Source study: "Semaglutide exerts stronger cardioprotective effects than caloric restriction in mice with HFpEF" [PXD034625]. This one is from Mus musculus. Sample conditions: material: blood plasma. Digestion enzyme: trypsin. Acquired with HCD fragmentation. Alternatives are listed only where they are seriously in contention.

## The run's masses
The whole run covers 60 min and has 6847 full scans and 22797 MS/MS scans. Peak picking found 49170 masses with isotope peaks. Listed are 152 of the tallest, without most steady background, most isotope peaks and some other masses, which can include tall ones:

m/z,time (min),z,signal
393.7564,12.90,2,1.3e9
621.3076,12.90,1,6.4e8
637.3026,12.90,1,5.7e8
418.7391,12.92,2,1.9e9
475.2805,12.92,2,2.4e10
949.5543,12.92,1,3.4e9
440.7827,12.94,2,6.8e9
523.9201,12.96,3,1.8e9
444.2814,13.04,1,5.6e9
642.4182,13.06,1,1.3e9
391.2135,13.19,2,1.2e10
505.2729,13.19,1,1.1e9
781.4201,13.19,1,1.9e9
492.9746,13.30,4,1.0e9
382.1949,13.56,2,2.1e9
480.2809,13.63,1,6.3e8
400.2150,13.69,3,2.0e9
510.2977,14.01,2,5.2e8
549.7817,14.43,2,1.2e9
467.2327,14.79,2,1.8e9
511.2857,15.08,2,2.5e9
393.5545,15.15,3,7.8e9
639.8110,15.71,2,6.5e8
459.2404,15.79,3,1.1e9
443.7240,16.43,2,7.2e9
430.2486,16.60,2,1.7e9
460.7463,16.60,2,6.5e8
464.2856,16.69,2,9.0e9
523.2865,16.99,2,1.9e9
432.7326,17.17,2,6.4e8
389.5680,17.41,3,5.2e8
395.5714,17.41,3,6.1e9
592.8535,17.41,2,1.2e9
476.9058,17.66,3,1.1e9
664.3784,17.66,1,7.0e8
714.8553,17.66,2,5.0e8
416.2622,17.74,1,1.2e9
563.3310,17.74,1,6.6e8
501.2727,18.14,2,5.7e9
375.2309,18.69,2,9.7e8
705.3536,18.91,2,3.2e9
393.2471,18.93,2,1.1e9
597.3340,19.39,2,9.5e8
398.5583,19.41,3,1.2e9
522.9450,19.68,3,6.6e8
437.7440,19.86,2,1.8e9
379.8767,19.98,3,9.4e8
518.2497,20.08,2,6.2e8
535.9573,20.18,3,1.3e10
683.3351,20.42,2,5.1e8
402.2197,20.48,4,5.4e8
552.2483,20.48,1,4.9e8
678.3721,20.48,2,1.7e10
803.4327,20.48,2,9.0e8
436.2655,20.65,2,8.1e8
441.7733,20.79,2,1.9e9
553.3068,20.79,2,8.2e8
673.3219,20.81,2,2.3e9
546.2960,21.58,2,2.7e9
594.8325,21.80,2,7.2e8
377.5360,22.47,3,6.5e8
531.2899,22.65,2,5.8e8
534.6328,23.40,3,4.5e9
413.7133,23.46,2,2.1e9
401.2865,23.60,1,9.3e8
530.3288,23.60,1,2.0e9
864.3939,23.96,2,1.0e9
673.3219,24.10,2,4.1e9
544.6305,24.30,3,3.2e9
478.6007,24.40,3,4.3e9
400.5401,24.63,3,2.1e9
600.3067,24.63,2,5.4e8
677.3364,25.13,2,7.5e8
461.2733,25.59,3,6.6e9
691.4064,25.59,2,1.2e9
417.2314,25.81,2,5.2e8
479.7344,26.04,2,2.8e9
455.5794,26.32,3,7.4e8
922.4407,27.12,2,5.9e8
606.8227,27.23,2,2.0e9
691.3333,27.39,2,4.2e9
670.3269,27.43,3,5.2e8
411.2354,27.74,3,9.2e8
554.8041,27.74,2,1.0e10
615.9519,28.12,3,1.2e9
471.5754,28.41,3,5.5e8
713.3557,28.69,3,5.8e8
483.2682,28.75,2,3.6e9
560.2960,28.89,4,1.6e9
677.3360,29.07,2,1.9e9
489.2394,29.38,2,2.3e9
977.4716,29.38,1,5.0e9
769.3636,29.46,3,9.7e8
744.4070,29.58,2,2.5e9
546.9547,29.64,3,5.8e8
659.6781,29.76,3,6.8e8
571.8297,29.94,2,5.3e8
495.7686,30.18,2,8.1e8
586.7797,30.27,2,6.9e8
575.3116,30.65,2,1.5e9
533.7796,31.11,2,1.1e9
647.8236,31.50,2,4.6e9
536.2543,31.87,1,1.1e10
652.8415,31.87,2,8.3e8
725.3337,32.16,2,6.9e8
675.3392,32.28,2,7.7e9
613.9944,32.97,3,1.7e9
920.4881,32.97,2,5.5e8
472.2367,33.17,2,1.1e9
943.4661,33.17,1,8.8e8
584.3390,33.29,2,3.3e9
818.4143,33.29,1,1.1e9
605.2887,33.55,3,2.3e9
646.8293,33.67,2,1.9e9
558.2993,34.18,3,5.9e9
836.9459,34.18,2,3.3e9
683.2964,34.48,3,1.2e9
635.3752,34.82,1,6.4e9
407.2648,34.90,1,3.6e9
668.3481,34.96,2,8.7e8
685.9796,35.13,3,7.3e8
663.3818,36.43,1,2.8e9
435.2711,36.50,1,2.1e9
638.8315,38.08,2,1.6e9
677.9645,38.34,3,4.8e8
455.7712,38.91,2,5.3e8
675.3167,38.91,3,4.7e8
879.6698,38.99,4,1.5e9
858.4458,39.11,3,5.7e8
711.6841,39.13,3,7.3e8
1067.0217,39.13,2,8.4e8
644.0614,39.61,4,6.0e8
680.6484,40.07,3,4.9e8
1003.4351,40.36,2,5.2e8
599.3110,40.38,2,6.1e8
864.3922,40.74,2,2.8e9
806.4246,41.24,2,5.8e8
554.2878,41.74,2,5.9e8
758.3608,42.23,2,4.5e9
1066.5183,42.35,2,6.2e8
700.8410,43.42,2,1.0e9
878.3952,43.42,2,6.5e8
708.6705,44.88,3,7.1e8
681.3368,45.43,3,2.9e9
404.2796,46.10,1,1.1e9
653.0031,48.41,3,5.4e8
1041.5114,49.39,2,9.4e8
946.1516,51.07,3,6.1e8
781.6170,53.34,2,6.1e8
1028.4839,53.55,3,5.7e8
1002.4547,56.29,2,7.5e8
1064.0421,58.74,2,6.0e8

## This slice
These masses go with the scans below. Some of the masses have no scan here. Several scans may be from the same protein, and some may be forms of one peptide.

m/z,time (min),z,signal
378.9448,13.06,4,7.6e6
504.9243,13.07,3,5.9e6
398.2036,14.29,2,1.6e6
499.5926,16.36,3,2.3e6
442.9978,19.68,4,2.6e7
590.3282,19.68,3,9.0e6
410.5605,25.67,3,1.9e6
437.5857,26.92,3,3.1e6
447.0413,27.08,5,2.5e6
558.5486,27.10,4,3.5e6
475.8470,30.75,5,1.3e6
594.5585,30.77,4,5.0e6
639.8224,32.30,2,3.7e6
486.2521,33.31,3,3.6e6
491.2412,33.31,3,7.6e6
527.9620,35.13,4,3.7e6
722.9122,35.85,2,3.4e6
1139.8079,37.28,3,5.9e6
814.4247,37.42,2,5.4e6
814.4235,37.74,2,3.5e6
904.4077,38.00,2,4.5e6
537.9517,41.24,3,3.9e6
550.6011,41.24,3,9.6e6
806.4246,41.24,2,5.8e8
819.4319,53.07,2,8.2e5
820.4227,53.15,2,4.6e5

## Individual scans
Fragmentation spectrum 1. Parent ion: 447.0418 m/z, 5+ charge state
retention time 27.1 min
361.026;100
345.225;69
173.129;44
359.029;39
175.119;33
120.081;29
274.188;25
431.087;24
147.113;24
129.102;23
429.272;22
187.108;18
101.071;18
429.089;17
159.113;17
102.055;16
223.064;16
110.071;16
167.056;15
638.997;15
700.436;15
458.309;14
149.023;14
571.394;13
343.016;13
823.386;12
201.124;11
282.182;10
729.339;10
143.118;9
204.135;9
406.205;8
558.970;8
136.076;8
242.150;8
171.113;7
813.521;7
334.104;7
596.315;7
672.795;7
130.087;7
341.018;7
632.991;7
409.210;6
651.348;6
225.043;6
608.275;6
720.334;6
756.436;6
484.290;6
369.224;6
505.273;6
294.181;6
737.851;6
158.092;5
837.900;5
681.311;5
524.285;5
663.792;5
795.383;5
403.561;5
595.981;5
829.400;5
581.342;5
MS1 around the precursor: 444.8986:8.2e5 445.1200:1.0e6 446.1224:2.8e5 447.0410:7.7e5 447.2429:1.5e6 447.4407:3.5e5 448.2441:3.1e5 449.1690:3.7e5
Fragment matches:
mz,ion
175.119,y1 +R
274.188,y2 +V
345.225,y3 +A
458.309,y4 +L
571.394,y5 +L
700.436,y6 +E
813.521,y7 +L
558.970,y14+++
187.108,b2 +VS
158.092,y1-NH3
282.182,b3-H2O
159.113,a2
101.071,immonium Q
102.055,immonium E
110.071,immonium H
Sequence: VSIQESQDHKEHLELLAVR (very strong)

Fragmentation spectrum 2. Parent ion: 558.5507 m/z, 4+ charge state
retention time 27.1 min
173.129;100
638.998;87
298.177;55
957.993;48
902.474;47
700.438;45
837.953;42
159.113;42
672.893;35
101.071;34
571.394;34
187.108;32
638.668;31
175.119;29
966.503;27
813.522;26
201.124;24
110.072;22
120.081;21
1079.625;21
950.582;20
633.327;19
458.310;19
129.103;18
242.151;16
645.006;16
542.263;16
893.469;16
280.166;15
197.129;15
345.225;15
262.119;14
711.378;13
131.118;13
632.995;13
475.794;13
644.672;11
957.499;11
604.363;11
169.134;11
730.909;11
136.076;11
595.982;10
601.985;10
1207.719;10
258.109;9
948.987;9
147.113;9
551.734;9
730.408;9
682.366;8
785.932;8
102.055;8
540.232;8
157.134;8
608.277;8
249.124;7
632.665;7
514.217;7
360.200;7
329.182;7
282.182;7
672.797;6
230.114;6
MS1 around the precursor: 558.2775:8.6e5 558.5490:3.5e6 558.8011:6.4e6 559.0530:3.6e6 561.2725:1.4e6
The same neutral mass as scan 1, in a different charge state and at about the same time. The peaks in common include scan 1's b2, y1, y3, y4, y5, y6 and y7.
Fragment matches:
mz,ion
175.119,y1 +R
345.225,y3 +AV
458.310,y4 +L
571.394,y5 +L
700.438,y6 +E
813.522,y7 +L
950.582,y8 +H
475.794,y8++
1079.625,y9 +E
1207.719,y10 +K
604.363,y10++
672.893,y11++ +H
730.408,y12++ +D
837.953,y14++ +SQ
902.474,y15++ +E
601.985,y15+++
966.503,y16++ +Q
644.672,y16+++
682.366,y17+++ +I
711.378,y18+++ +S
187.108,b2 +VS
893.469,y15-H2O++
957.499,y16-H2O++
957.993,y16-NH3++
282.182,b3-H2O
159.113,a2
173.129,int SI-CO
201.124,int SI
230.114,int QE-CO
242.151,int IQ
258.109,int QE
329.182,int SIQ
101.071,immonium Q
102.055,immonium E
110.072,immonium H
645.006,y16+++ isotope
730.909,y12++ isotope
Sequence: VSIQESQDHKEHLELLAVR (very strong)

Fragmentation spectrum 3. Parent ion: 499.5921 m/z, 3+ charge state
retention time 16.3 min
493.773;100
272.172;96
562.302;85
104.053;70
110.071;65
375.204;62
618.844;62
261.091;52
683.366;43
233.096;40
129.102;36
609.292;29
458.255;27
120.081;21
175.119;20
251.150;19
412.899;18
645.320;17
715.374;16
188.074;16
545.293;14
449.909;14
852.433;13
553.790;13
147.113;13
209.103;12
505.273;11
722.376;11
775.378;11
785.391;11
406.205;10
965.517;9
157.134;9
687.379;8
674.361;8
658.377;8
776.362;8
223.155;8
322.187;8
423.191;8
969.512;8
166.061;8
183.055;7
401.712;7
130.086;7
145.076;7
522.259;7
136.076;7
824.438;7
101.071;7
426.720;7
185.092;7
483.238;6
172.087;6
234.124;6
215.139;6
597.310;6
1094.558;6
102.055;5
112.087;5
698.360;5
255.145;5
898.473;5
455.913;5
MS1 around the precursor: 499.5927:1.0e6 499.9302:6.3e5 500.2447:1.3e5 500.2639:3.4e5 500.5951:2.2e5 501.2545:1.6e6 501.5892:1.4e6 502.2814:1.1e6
Fragment matches:
mz,ion
175.119,y1 +R
272.172,y2 +P
401.712,y7++
458.255,y8++ +L
493.773,y9++ +A
562.302,y10++ +H
375.204,y10+++
618.844,y11++ +L
412.899,y11+++
683.366,y12++ +E
455.913,y12+++
261.091,b2 +ME
255.145,y2-NH3
597.310,y5-NH3
698.360,y6-NH3
785.391,y7-NH3
898.473,y8-NH3
969.512,y9-NH3
553.790,y10-NH3++
674.361,y12-H2O++
233.096,a2
209.103,int HA
223.155,int LH-CO
251.150,int LH
322.187,int LHA
102.055,immonium E
104.053,immonium M
110.071,immonium H
112.087,immonium R-NH3
Sequence: MELHALSTGREPR (very strong)

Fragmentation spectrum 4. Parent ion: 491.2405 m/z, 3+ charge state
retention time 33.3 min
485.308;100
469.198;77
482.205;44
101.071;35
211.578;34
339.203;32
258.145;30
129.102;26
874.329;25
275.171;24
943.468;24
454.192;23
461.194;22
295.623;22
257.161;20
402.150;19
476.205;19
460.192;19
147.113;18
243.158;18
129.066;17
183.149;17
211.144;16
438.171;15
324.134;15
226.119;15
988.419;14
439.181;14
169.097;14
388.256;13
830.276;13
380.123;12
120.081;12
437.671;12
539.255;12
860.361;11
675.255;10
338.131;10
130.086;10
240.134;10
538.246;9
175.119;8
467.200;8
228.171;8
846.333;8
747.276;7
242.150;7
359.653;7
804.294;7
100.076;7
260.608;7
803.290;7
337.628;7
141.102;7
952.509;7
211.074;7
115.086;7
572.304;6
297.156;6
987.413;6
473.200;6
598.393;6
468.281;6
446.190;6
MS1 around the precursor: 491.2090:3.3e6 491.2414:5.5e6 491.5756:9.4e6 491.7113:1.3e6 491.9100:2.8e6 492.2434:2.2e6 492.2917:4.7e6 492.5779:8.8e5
Fragment matches:
mz,ion
147.113,y1 +K
275.171,y2 +Q
388.256,y3 +L
485.308,y4 +P
243.158,y4++
598.393,y5 +I
129.066,b2 +AG
226.119,b3 +P
297.156,b4 +A
803.290,b8
874.329,b9 +A
987.413,b10 +I
129.102,y1-H2O
130.086,y1-NH3
257.161,y2-H2O
258.145,y2-NH3
468.281,y4-NH3
101.071,a2
846.333,a9
339.203,int PLQ
804.294,b8 isotope
Sequence: AGPAVPQEAIPLQK and an iron(III) ion in place of three protons (+52.911 Da), position not fixed by the fragments (strong)

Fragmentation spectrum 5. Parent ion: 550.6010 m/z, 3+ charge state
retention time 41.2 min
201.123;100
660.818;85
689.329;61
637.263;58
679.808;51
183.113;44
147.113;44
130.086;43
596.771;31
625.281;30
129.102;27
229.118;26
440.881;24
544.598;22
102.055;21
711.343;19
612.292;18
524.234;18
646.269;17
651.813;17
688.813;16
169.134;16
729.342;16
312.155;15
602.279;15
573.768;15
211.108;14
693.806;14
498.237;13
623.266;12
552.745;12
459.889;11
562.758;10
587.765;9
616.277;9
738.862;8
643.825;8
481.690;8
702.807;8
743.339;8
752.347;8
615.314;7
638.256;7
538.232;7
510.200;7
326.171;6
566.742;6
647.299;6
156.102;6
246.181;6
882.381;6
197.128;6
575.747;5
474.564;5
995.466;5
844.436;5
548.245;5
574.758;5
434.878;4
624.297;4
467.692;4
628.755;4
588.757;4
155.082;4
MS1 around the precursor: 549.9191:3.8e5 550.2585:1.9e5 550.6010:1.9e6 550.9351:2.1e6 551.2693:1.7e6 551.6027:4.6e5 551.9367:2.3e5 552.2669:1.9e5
Fragment matches: none made
Sequence: unidentified

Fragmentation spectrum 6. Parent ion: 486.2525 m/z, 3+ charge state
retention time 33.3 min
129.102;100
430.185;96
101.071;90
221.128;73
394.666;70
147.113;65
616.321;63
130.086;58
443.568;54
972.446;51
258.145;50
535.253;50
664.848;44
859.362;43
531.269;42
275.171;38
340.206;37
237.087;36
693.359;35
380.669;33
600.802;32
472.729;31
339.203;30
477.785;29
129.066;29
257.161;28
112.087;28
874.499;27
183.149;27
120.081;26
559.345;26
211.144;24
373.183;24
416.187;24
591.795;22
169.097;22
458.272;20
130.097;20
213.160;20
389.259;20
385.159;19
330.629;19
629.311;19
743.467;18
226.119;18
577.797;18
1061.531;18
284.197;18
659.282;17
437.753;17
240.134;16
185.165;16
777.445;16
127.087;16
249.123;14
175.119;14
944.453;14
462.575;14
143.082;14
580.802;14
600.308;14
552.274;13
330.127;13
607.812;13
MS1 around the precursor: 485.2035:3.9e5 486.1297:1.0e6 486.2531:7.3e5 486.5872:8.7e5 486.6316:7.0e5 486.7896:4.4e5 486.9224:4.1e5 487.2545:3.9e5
Against scan 4, this peptide measures about 14.96 Da lighter. Recurring here: scan 4's b2, b3, y1 and y2. Moved by the same mass: that scan's b9 to 859.362, b10 to 972.446.
Fragment matches:
mz,ion
147.113,y1 +K
275.171,y2 +Q
1061.531,y9
531.269,y9++
580.802,y10++ +V
616.321,y11++ +A
664.848,y12++ +P
443.568,y12+++
693.359,y13++ +G
462.575,y13+++
129.066,b2 +AG
226.119,b3 +P
859.362,b9
972.446,b10 +I
129.102,y1-H2O
130.086,y1-NH3
257.161,y2-H2O
258.145,y2-NH3
607.812,y11-NH3++
101.071,a2
944.453,a10
339.203,int PLQ
Sequence: AGPAVPQEAIPLQK and a calcium ion in place of two protons (+37.947 Da), position not fixed by the fragments (strong)

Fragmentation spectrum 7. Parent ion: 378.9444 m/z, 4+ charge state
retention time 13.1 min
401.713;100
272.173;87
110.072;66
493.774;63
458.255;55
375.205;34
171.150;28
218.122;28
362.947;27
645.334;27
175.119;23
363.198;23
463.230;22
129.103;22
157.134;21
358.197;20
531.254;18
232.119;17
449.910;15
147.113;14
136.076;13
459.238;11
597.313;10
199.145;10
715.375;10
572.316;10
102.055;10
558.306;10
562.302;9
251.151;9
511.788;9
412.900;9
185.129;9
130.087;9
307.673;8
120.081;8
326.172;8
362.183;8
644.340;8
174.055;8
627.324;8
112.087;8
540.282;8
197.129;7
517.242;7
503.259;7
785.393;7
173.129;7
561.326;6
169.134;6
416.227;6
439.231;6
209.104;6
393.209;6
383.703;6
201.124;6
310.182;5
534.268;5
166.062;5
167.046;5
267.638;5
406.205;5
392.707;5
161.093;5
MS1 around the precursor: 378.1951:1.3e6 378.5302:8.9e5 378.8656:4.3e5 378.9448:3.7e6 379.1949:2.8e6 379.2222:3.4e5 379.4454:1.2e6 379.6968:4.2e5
Relative to scan 3, this peptide measures about 15.99 Da heavier. The peaks in common include scan 3's y1, y2, y7++, y8++, y9++, y10++, y10+++ and y11+++.
Fragment matches:
mz,ion
175.119,y1 +R
272.173,y2 +P
307.673,y5++ +GRE
358.197,y6++ +T
401.713,y7++ +S
458.255,y8++ +L
493.774,y9++ +A
562.302,y10++ +H
375.205,y10+++
412.900,y11+++ +L
597.313,y5-NH3
785.393,y7-NH3
392.707,y7-H2O++
326.172,b3-CH4SO
463.230,b4-CH4SO
534.268,b5-CH4SO
362.947,parent-CH4SO++++
157.134,int AL-CO
173.129,int LS-CO
185.129,int AL
201.124,int LS
209.104,int HA
251.151,int LH
102.055,immonium E
110.072,immonium H
112.087,immonium R-NH3
363.198,parent-CH4SO++++ isotope
Sequence: M[+15.9949]ELHALSTGREPR (very strong)

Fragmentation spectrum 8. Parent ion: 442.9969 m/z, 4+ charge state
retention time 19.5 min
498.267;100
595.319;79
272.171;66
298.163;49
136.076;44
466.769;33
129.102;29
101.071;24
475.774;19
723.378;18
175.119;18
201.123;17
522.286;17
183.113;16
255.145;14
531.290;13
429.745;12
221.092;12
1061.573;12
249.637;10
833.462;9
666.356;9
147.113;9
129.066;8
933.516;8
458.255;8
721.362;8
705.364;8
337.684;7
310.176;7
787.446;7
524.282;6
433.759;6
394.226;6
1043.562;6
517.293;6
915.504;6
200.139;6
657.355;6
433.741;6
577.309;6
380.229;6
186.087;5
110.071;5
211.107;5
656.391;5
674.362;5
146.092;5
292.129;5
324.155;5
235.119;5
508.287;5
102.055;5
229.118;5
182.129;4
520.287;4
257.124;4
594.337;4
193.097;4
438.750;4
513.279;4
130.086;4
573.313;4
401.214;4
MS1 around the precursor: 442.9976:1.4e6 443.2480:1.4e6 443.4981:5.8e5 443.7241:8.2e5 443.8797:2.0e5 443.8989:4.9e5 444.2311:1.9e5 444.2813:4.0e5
Fragment matches:
mz,ion
175.119,y1 +R
272.171,y2 +P
401.214,y3 +E
498.267,y4 +P
249.637,y4++
595.319,y5 +P
298.163,y5++
229.118,b2 +EV
438.750,b8++
933.516,b9 +G
1061.573,b10 +Q
531.290,b10++
255.145,y2-NH3
577.309,y5-H2O
211.107,b2-H2O
573.313,b5-H2O
674.362,b6-H2O
337.684,b6-H2O++
787.446,b7-H2O
394.226,b7-H2O++
429.745,b8-H2O++
915.504,b9-H2O
458.255,b9-H2O++
1043.562,b10-H2O
522.286,b10-H2O++
102.055,a1
201.123,a2
129.066,int AG
186.087,int GQ
235.119,int PH
257.124,int AGQ
324.155,int PPE
520.287,int PHTLA
101.071,immonium Q
110.071,immonium H
Sequence: EVKPHTLAGQLPPEPR (very strong)
Probably co-isolated: YGAATFTR (2+), giving b2 221.092, b3 292.129, y4 524.282, y6 666.356, y7 723.378

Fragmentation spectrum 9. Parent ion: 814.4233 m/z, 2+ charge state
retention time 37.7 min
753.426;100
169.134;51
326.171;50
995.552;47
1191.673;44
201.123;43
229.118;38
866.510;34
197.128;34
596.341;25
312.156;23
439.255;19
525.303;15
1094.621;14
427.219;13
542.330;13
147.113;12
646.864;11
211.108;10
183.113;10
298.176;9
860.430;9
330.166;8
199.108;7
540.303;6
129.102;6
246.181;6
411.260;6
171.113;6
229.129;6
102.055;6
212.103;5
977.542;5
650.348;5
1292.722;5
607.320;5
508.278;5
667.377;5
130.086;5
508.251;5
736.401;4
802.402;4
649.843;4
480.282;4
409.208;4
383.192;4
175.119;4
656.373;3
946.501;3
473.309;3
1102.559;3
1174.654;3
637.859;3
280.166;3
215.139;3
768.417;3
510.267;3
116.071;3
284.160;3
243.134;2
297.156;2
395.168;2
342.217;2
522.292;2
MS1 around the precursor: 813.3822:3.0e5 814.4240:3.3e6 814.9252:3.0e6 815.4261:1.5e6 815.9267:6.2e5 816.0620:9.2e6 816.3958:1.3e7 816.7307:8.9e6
Fragment matches:
mz,ion
147.113,y1 +K
246.181,y2 +V
473.309,y4 +NL
860.430,y7 +P[+15.9949]NC[+57.0215]
1102.559,y9 +EL
649.843,y11++ +PV
229.118,b2 +EV
330.166,b3 +T
427.219,b4 +P
768.417,b7 +VEL
129.102,y1-H2O
130.086,y1-NH3
211.108,b2-H2O
312.156,b3-H2O
409.208,b4-H2O
508.278,b5-H2O
102.055,a1
201.123,a2
280.166,int VTP-H2O
298.176,int VTP
326.171,int PVE
439.255,int PVEL
650.348,y11++ isotope
Sequence: EVTPVELP[+15.9949]NC[+57.0215]NLVK (moderate)

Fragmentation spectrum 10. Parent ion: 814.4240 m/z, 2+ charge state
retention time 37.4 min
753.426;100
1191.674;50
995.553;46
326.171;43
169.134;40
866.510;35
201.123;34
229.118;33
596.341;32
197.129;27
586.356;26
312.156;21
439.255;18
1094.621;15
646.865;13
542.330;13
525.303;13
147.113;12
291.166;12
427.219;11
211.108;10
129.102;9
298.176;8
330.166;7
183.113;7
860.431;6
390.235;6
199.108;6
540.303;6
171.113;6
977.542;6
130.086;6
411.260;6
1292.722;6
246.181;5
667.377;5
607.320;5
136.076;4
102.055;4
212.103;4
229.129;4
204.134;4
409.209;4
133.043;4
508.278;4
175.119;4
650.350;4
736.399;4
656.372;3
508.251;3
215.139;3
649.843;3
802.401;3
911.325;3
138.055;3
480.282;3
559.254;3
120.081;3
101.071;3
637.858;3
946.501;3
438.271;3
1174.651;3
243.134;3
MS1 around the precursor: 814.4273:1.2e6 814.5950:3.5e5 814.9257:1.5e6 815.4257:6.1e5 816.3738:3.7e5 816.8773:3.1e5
Fragment matches:
mz,ion
147.113,y1 +K
246.181,y2 +V
860.431,y7
649.843,y11++
229.118,b2 +EV
330.166,b3 +T
427.219,b4 +P
129.102,y1-H2O
130.086,y1-NH3
211.108,b2-H2O
312.156,b3-H2O
409.209,b4-H2O
508.278,b5-H2O
102.055,a1
201.123,a2
298.176,int VTP
326.171,int PVE
439.255,int PVEL
133.043,immonium C(cam)
650.350,y11++ isotope
Sequence: EVTPVELP[+15.9949]NC[+57.0215]NLVK (very weak)

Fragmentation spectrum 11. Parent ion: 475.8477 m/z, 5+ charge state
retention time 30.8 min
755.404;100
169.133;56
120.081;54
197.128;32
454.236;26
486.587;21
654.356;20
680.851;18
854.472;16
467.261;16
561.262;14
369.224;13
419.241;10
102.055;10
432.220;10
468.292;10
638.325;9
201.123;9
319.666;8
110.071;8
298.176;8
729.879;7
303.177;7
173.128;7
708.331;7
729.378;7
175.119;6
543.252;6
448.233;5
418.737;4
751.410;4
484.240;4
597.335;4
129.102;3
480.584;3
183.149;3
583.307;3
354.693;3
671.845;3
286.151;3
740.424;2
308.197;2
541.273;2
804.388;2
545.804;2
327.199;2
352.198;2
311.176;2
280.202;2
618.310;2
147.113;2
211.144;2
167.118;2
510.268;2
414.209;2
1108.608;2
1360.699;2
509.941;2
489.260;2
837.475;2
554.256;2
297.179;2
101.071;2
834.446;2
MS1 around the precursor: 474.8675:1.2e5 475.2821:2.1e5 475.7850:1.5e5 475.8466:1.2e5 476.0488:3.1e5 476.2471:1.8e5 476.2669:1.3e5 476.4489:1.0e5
Fragment matches:
mz,ion
175.119,y1 +R
303.177,y2 +Q
432.220,y3 +E
561.262,y4 +E
708.331,y5 +F
311.176,b5++
354.693,b6++ +S
1108.608,b10
1360.699,b12 +HD
680.851,b12++
454.236,b12+++
729.378,b13++ +P
486.587,b13+++
834.446,b15++ +PL
286.151,y2-NH3
414.209,y3-H2O
543.252,y4-H2O
804.388,y6-NH3
467.261,b4-NH3
489.260,b9-H2O++
545.804,b10-H2O++
671.845,b12-H2O++
308.197,int PPL
101.071,immonium Q
102.055,immonium E
110.071,immonium H
120.081,immonium F
729.879,b13++ isotope
Sequence: LRVDHSVTSLHDPPLFEEQR (very strong)

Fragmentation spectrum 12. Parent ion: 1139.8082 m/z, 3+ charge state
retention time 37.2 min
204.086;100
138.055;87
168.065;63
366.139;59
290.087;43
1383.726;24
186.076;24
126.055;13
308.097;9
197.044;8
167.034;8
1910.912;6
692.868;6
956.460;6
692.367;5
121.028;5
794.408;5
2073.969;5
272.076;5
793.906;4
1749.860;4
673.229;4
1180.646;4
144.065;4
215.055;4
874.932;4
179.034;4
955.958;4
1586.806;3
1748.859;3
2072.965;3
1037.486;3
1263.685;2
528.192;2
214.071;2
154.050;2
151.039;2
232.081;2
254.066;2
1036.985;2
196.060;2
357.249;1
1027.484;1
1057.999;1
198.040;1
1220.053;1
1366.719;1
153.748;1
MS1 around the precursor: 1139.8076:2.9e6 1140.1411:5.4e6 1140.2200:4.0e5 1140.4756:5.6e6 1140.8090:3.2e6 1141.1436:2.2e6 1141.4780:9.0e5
Fragment matches: none made
Sequence: unknown

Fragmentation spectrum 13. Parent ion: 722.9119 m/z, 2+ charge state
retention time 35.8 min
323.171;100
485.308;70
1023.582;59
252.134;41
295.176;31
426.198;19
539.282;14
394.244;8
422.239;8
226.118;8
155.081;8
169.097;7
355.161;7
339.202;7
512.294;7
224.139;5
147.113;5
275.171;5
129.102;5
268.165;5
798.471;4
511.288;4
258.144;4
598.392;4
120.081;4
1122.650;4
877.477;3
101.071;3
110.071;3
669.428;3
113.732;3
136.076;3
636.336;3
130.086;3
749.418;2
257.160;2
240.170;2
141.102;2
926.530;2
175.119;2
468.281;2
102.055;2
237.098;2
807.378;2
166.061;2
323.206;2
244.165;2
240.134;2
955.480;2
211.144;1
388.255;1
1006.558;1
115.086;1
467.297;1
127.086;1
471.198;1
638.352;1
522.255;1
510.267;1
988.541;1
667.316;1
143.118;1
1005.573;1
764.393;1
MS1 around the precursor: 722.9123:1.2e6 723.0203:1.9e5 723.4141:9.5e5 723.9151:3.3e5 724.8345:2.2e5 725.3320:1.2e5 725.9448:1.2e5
Relative to scan 4, the neutral mass is about 26.89 Da lighter. The peaks in common include that scan's y1, y2, y3, y4 and y5.
Fragment matches:
mz,ion
147.113,y1 +K
275.171,y2 +Q
388.255,y3 +L
485.308,y4 +P
598.392,y5 +I
669.428,y6 +A
798.471,y7 +E
926.530,y8 +Q
1023.582,y9 +P
512.294,y9++
1122.650,y10 +V
155.081,b2 +[+26.0157]-AG
252.134,b3 +P
323.171,b4 +A
422.239,b5 +V
129.102,y1-H2O
130.086,y1-NH3
257.160,y2-H2O
258.144,y2-NH3
467.297,y4-H2O
468.281,y4-NH3
1005.573,y9-H2O
1006.558,y9-NH3
127.086,a2
224.139,a3
295.176,a4
394.244,a5
141.102,int PA-CO
169.097,int PA
211.144,int IP
226.118,int PQ
268.165,int PAV
339.202,int PLQ
355.161,int PQE
426.198,int PQEA
539.282,int PQEAI
636.336,int PQEAIP
101.071,immonium Q
102.055,immonium E
Sequence: [+26.0157]-AGPAVPQEAIPLQK (strong)

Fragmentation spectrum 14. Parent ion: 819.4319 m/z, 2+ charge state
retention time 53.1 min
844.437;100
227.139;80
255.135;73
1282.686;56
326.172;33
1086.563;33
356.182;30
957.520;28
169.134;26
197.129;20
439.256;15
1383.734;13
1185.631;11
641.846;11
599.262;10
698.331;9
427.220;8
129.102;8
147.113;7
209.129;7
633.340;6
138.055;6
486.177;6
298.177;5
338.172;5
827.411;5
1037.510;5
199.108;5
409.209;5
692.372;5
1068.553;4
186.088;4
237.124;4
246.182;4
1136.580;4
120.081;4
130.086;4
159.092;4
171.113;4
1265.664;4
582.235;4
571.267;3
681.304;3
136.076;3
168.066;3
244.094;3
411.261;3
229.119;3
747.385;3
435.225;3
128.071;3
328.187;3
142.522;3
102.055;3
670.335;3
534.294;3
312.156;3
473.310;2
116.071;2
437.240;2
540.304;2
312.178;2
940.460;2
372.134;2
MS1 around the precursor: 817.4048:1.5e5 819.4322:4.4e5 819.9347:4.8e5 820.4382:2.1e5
Fragment matches:
mz,ion
147.113,y1 +K
246.182,y2 +V
473.310,y4 +NL
633.340,y5 +C[+57.0215]
747.385,y6 +N
844.437,y7 +P
957.520,y8 +L
1086.563,y9 +E
1185.631,y10 +V
1282.686,y11 +P
641.846,y11++
1383.734,y12 +T
692.372,y12++
255.135,b2 +[+26.0157]-EV
356.182,b3 +T
129.102,y1-H2O
130.086,y1-NH3
827.411,y7-NH3
1068.553,y9-H2O
1265.664,y11-NH3
237.124,b2-H2O
338.172,b3-H2O
435.225,b4-H2O
534.294,b5-H2O
128.071,a1
227.139,a2
328.187,a3
169.134,int PV-CO
171.113,int TP-CO
197.129,int PV
199.108,int TP
229.119,int VE
298.177,int VTP
326.172,int PVE
372.134,int PNC[+57.0215]
427.220,int TPVE
439.256,int PVEL
486.177,int PNC[+57.0215]N
599.262,int PNC[+57.0215]NL
698.331,int PNC[+57.0215]NLV
102.055,immonium E
Sequence: [+26.0157]-EVTPVELPNC[+57.0215]NLVK (strong)

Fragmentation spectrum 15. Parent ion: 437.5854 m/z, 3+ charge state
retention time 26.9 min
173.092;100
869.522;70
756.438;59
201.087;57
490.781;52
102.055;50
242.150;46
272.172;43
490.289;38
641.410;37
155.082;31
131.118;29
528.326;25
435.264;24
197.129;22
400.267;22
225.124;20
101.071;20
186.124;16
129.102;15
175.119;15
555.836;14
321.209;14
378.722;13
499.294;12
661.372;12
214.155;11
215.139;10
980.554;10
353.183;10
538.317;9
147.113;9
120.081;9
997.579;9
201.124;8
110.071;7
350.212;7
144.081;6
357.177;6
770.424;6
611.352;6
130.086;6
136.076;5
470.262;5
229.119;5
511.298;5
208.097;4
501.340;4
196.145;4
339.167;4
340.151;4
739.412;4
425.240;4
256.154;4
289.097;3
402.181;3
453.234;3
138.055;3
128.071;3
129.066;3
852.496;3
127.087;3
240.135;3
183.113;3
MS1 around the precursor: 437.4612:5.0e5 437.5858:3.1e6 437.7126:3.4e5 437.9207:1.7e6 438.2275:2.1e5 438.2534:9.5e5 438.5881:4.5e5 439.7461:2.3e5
Fragment matches:
mz,ion
175.119,y1 +R
272.172,y2 +P
400.267,y3 +K
528.326,y4 +Q
641.410,y5 +L
321.209,y5++
756.438,y6 +D
378.722,y6++
869.522,y7 +L
435.264,y7++
997.579,y8 +Q
499.294,y8++
555.836,y9++ +L
201.087,b2 +AE
511.298,y4-NH3
256.154,y4-NH3++
739.412,y6-NH3
852.496,y7-NH3
980.554,y8-NH3
490.289,y8-H2O++
490.781,y8-NH3++
611.352,y10-H2O++
173.092,a2
201.124,int LD-CO
214.155,int LQ-CO
229.119,int LD
242.150,int LQ
357.177,int QLD
470.262,int LQLD
101.071,immonium Q
102.055,immonium E
Sequence: AELQLDLQKPR (very strong)

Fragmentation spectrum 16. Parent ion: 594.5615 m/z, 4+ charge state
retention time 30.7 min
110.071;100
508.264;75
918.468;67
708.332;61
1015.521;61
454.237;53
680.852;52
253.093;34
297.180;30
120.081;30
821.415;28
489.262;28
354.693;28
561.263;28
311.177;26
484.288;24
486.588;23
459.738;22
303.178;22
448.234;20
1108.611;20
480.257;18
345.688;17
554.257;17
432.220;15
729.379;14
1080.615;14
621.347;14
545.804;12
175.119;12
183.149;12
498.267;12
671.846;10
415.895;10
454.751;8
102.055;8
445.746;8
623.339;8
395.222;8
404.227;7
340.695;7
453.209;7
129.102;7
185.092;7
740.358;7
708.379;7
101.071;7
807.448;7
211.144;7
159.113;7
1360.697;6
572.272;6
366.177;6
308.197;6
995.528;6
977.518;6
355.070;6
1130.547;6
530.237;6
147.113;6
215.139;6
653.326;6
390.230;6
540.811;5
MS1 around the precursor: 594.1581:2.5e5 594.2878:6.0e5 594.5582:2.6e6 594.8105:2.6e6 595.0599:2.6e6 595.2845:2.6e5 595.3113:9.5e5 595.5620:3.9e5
The same neutral mass as scan 11, at another charge and at about the same time. Shared peaks include that scan's b12+++, b13++, b13+++, y1, y2, y3, y4 and y5.
Fragment matches:
mz,ion
175.119,y1 +R
303.178,y2 +Q
432.220,y3 +E
561.263,y4 +E
708.332,y5 +F
821.415,y6 +L
918.468,y7 +P
459.738,y7++
1015.521,y8 +P
508.264,y8++
1130.547,y9 +D
484.288,b4
621.347,b5 +H
311.177,b5++
708.379,b6 +S
354.693,b6++
807.448,b7 +V
404.227,b7++
454.751,b8++ +T
995.528,b9 +S
498.267,b9++
1108.611,b10 +L
623.339,b11++ +H
415.895,b11+++
1360.697,b12 +D
680.852,b12++
454.237,b12+++
729.379,b13++ +P
486.588,b13+++
345.688,b6-H2O++
395.222,b7-H2O++
445.746,b8-H2O++
977.518,b9-H2O
489.262,b9-H2O++
545.804,b10-H2O++
671.846,b12-H2O++
1080.615,a10
183.149,int PL-CO
211.144,int PL
253.093,int DH
308.197,int PPL
366.177,int LHD
453.209,int SLHD
101.071,immonium Q
102.055,immonium E
110.071,immonium H
120.081,immonium F
Sequence: LRVDHSVTSLHDPPLFEEQR (strong)

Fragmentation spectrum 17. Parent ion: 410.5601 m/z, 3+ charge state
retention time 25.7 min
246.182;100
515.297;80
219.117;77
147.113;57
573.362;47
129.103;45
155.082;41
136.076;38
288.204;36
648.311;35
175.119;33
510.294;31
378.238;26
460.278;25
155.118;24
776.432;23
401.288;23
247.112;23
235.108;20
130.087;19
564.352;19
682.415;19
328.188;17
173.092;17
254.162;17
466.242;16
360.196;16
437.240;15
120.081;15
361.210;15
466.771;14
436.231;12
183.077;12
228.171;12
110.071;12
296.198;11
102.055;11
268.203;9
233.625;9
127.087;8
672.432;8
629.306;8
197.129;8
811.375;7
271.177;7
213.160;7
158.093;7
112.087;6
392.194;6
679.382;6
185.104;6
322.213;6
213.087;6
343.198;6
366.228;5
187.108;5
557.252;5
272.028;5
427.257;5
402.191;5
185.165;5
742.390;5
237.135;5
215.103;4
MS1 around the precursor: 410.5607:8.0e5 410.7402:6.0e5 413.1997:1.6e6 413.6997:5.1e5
Fragment matches:
mz,ion
175.119,y1 +R
288.204,y2 +L
401.288,y3 +L
564.352,y4 +Y
679.382,y5 +D
776.432,y6 +P
466.771,y7++ +R
515.297,y8++ +P
158.093,y1-NH3
271.177,y2-NH3
183.077,b2-H2O
436.231,b4-H2O
648.311,b6-H2O
811.375,b7-H2O
102.055,a1
173.092,a2
466.242,int PRPD
629.306,int PRPDY
742.390,int PRPDYL
112.087,immonium R-NH3
136.076,immonium Y
Sequence: EAPRPDYLLR (very strong)

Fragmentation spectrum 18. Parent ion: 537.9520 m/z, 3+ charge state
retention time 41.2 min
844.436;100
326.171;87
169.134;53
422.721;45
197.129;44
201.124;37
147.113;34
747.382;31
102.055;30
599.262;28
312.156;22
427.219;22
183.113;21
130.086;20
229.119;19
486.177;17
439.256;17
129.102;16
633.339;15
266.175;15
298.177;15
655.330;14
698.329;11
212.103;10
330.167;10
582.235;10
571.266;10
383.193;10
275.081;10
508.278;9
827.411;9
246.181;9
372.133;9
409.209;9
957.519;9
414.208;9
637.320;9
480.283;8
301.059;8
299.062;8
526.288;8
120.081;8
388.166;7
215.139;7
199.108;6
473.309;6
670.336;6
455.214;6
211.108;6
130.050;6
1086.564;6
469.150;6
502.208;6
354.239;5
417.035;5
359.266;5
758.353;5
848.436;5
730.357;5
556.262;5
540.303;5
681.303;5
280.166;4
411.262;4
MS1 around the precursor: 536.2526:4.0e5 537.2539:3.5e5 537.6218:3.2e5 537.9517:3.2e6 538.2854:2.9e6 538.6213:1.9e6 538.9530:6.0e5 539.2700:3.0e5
Relative to scan 14, this peptide measures about 26.02 Da lighter. Shared peaks include scan 14's y1, y2, y4, y5, y6, y7, y8 and y9. Shifted by that mass: that scan's b2 to 229.119, b3 to 330.167.
Fragment matches:
mz,ion
147.113,y1 +K
246.181,y2 +V
359.266,y3 +L
473.309,y4 +N
633.339,y5 +C[+57.0215]
747.382,y6 +N
844.436,y7 +P
422.721,y7++
957.519,y8 +L
1086.564,y9 +E
229.119,b2 +EV
330.167,b3 +T
427.219,b4 +P
526.288,b5 +V
655.330,b6 +E
129.102,y1-H2O
130.086,y1-NH3
730.357,y6-NH3
827.411,y7-NH3
414.208,y7-NH3++
211.108,b2-H2O
312.156,b3-H2O
409.209,b4-H2O
508.278,b5-H2O
637.320,b6-H2O
102.055,a1
201.124,a2
169.134,int PV-CO
197.129,int PV
199.108,int TP
212.103,int PN
275.081,int NC[+57.0215]
280.166,int VTP-H2O
298.177,int VTP
326.171,int PVE
372.133,int PNC[+57.0215]
388.166,int C[+57.0215]NL
439.256,int PVEL
486.177,int PNC[+57.0215]N
502.208,int NC[+57.0215]NL
599.262,int PNC[+57.0215]NL
698.329,int PNC[+57.0215]NLV
Sequence: EVTPVELPNC[+57.0215]NLVK (very strong)

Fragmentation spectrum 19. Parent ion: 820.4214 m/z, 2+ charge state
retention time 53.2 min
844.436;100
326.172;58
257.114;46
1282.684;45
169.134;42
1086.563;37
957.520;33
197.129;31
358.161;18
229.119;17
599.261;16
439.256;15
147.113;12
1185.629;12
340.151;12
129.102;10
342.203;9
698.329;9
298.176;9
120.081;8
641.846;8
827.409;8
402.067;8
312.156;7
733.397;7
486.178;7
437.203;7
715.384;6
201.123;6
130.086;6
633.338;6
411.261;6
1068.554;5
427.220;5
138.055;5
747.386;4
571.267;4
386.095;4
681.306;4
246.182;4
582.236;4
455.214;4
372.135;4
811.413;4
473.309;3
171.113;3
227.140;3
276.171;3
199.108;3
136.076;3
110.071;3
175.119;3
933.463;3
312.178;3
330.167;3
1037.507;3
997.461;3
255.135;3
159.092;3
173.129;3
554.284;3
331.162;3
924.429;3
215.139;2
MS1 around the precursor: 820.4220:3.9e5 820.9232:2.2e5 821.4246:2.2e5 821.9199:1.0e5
Compared with scan 18, this peptide measures about 27.99 Da heavier. Recurring here: scan 18's y1, y2, y4, y5, y6, y7, y8 and y9. Shifted by that mass: scan 18's b2 to 257.114, b3 to 358.161, b4 to 455.214, b5 to 554.284.
Fragment matches:
mz,ion
147.113,y1 +K
246.182,y2 +V
473.309,y4 +NL
633.338,y5 +C[+57.0215]
747.386,y6 +N
844.436,y7 +P
957.520,y8 +L
1086.563,y9 +E
1185.629,y10 +V
1282.684,y11 +P
641.846,y11++
257.114,b2 +[+27.9949]-EV
358.161,b3 +T
455.214,b4 +P
554.284,b5 +V
129.102,y1-H2O
130.086,y1-NH3
827.409,y7-NH3
1068.554,y9-H2O
733.397,y13-NH3++
340.151,b3-H2O
437.203,b4-H2O
229.119,a2
330.167,a3
427.220,a4
811.413,parent-H2O++
169.134,int PV-CO
171.113,int TP-CO
173.129,int VT-CO
197.129,int PV
199.108,int TP
201.123,int VT
298.176,int VTP
326.172,int PVE
342.203,int VEL
372.135,int PNC[+57.0215]
439.256,int PVEL
486.178,int PNC[+57.0215]N
599.261,int PNC[+57.0215]NL
698.329,int PNC[+57.0215]NLV
Sequence: [+27.9949]-EVTPVELPNC[+57.0215]NLVK (moderate); or EVT[+27.9949]PVELPNC[+57.0215]NLVK (very weak)
The doubt is over which residue is modified.

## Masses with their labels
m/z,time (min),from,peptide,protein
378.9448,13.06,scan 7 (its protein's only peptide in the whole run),M[+15.9949]ELHALSTGREPR,Psmb10 (rests on one peptide)
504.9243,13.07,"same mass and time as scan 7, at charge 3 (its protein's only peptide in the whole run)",M[+15.9949]ELHALSTGREPR,Psmb10 (rests on one peptide)
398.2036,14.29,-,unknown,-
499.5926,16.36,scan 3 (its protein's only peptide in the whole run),MELHALSTGREPR,Psmb10 (rests on one peptide)
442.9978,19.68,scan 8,EVKPHTLAGQLPPEPR,Ecm1
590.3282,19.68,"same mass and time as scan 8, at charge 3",EVKPHTLAGQLPPEPR,Ecm1
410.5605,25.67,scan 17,EAPRPDYLLR,Ecm1
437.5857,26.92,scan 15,AELQLDLQKPR,Itga2b
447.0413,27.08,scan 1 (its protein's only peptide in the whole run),VSIQESQDHKEHLELLAVR,Robo4 (rests on one peptide)
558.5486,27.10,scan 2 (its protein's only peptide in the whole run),VSIQESQDHKEHLELLAVR,Robo4 (rests on one peptide)
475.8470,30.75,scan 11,LRVDHSVTSLHDPPLFEEQR,Ecm1
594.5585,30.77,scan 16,LRVDHSVTSLHDPPLFEEQR,Ecm1
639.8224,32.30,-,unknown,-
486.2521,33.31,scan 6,AGPAVPQEAIPLQK + a calcium ion in place of two protons (+37.947 Da) (site open),Ecm1
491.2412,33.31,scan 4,"AGPAVPQEAIPLQK and an iron(III) ion in place of three protons (+52.911 Da), position not fixed by the fragments",Ecm1
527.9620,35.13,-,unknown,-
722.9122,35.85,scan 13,[+26.0157]-AGPAVPQEAIPLQK,Ecm1
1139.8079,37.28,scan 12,unknown,-
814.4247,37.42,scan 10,EVTPVELP[+15.9949]NC[+57.0215]NLVK (only a guess),"Pon1, if the peptide is right"
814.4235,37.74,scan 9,EVTPVELP[+15.9949]NC[+57.0215]NLVK (uncertain),"Pon1, if the peptide is right"
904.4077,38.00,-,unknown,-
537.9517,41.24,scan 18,EVTPVELPNC[+57.0215]NLVK,Pon1
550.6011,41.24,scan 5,unknown,-
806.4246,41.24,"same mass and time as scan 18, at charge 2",EVTPVELPNC[+57.0215]NLVK,Pon1
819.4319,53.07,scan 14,[+26.0157]-EVTPVELPNC[+57.0215]NLVK,Pon1
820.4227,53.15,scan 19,[+27.9949]-EVTPVELPNC[+57.0215]NLVK (site uncertain),Pon1

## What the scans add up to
- Scans 4, 6, 8, 11, 13, 16 and 17: 4 peptides of Extracellular matrix protein 1 (Ecm1, Q61508). These scans cover residues 59-78, 107-120, 148-163 and 292-301 of its 559 residues.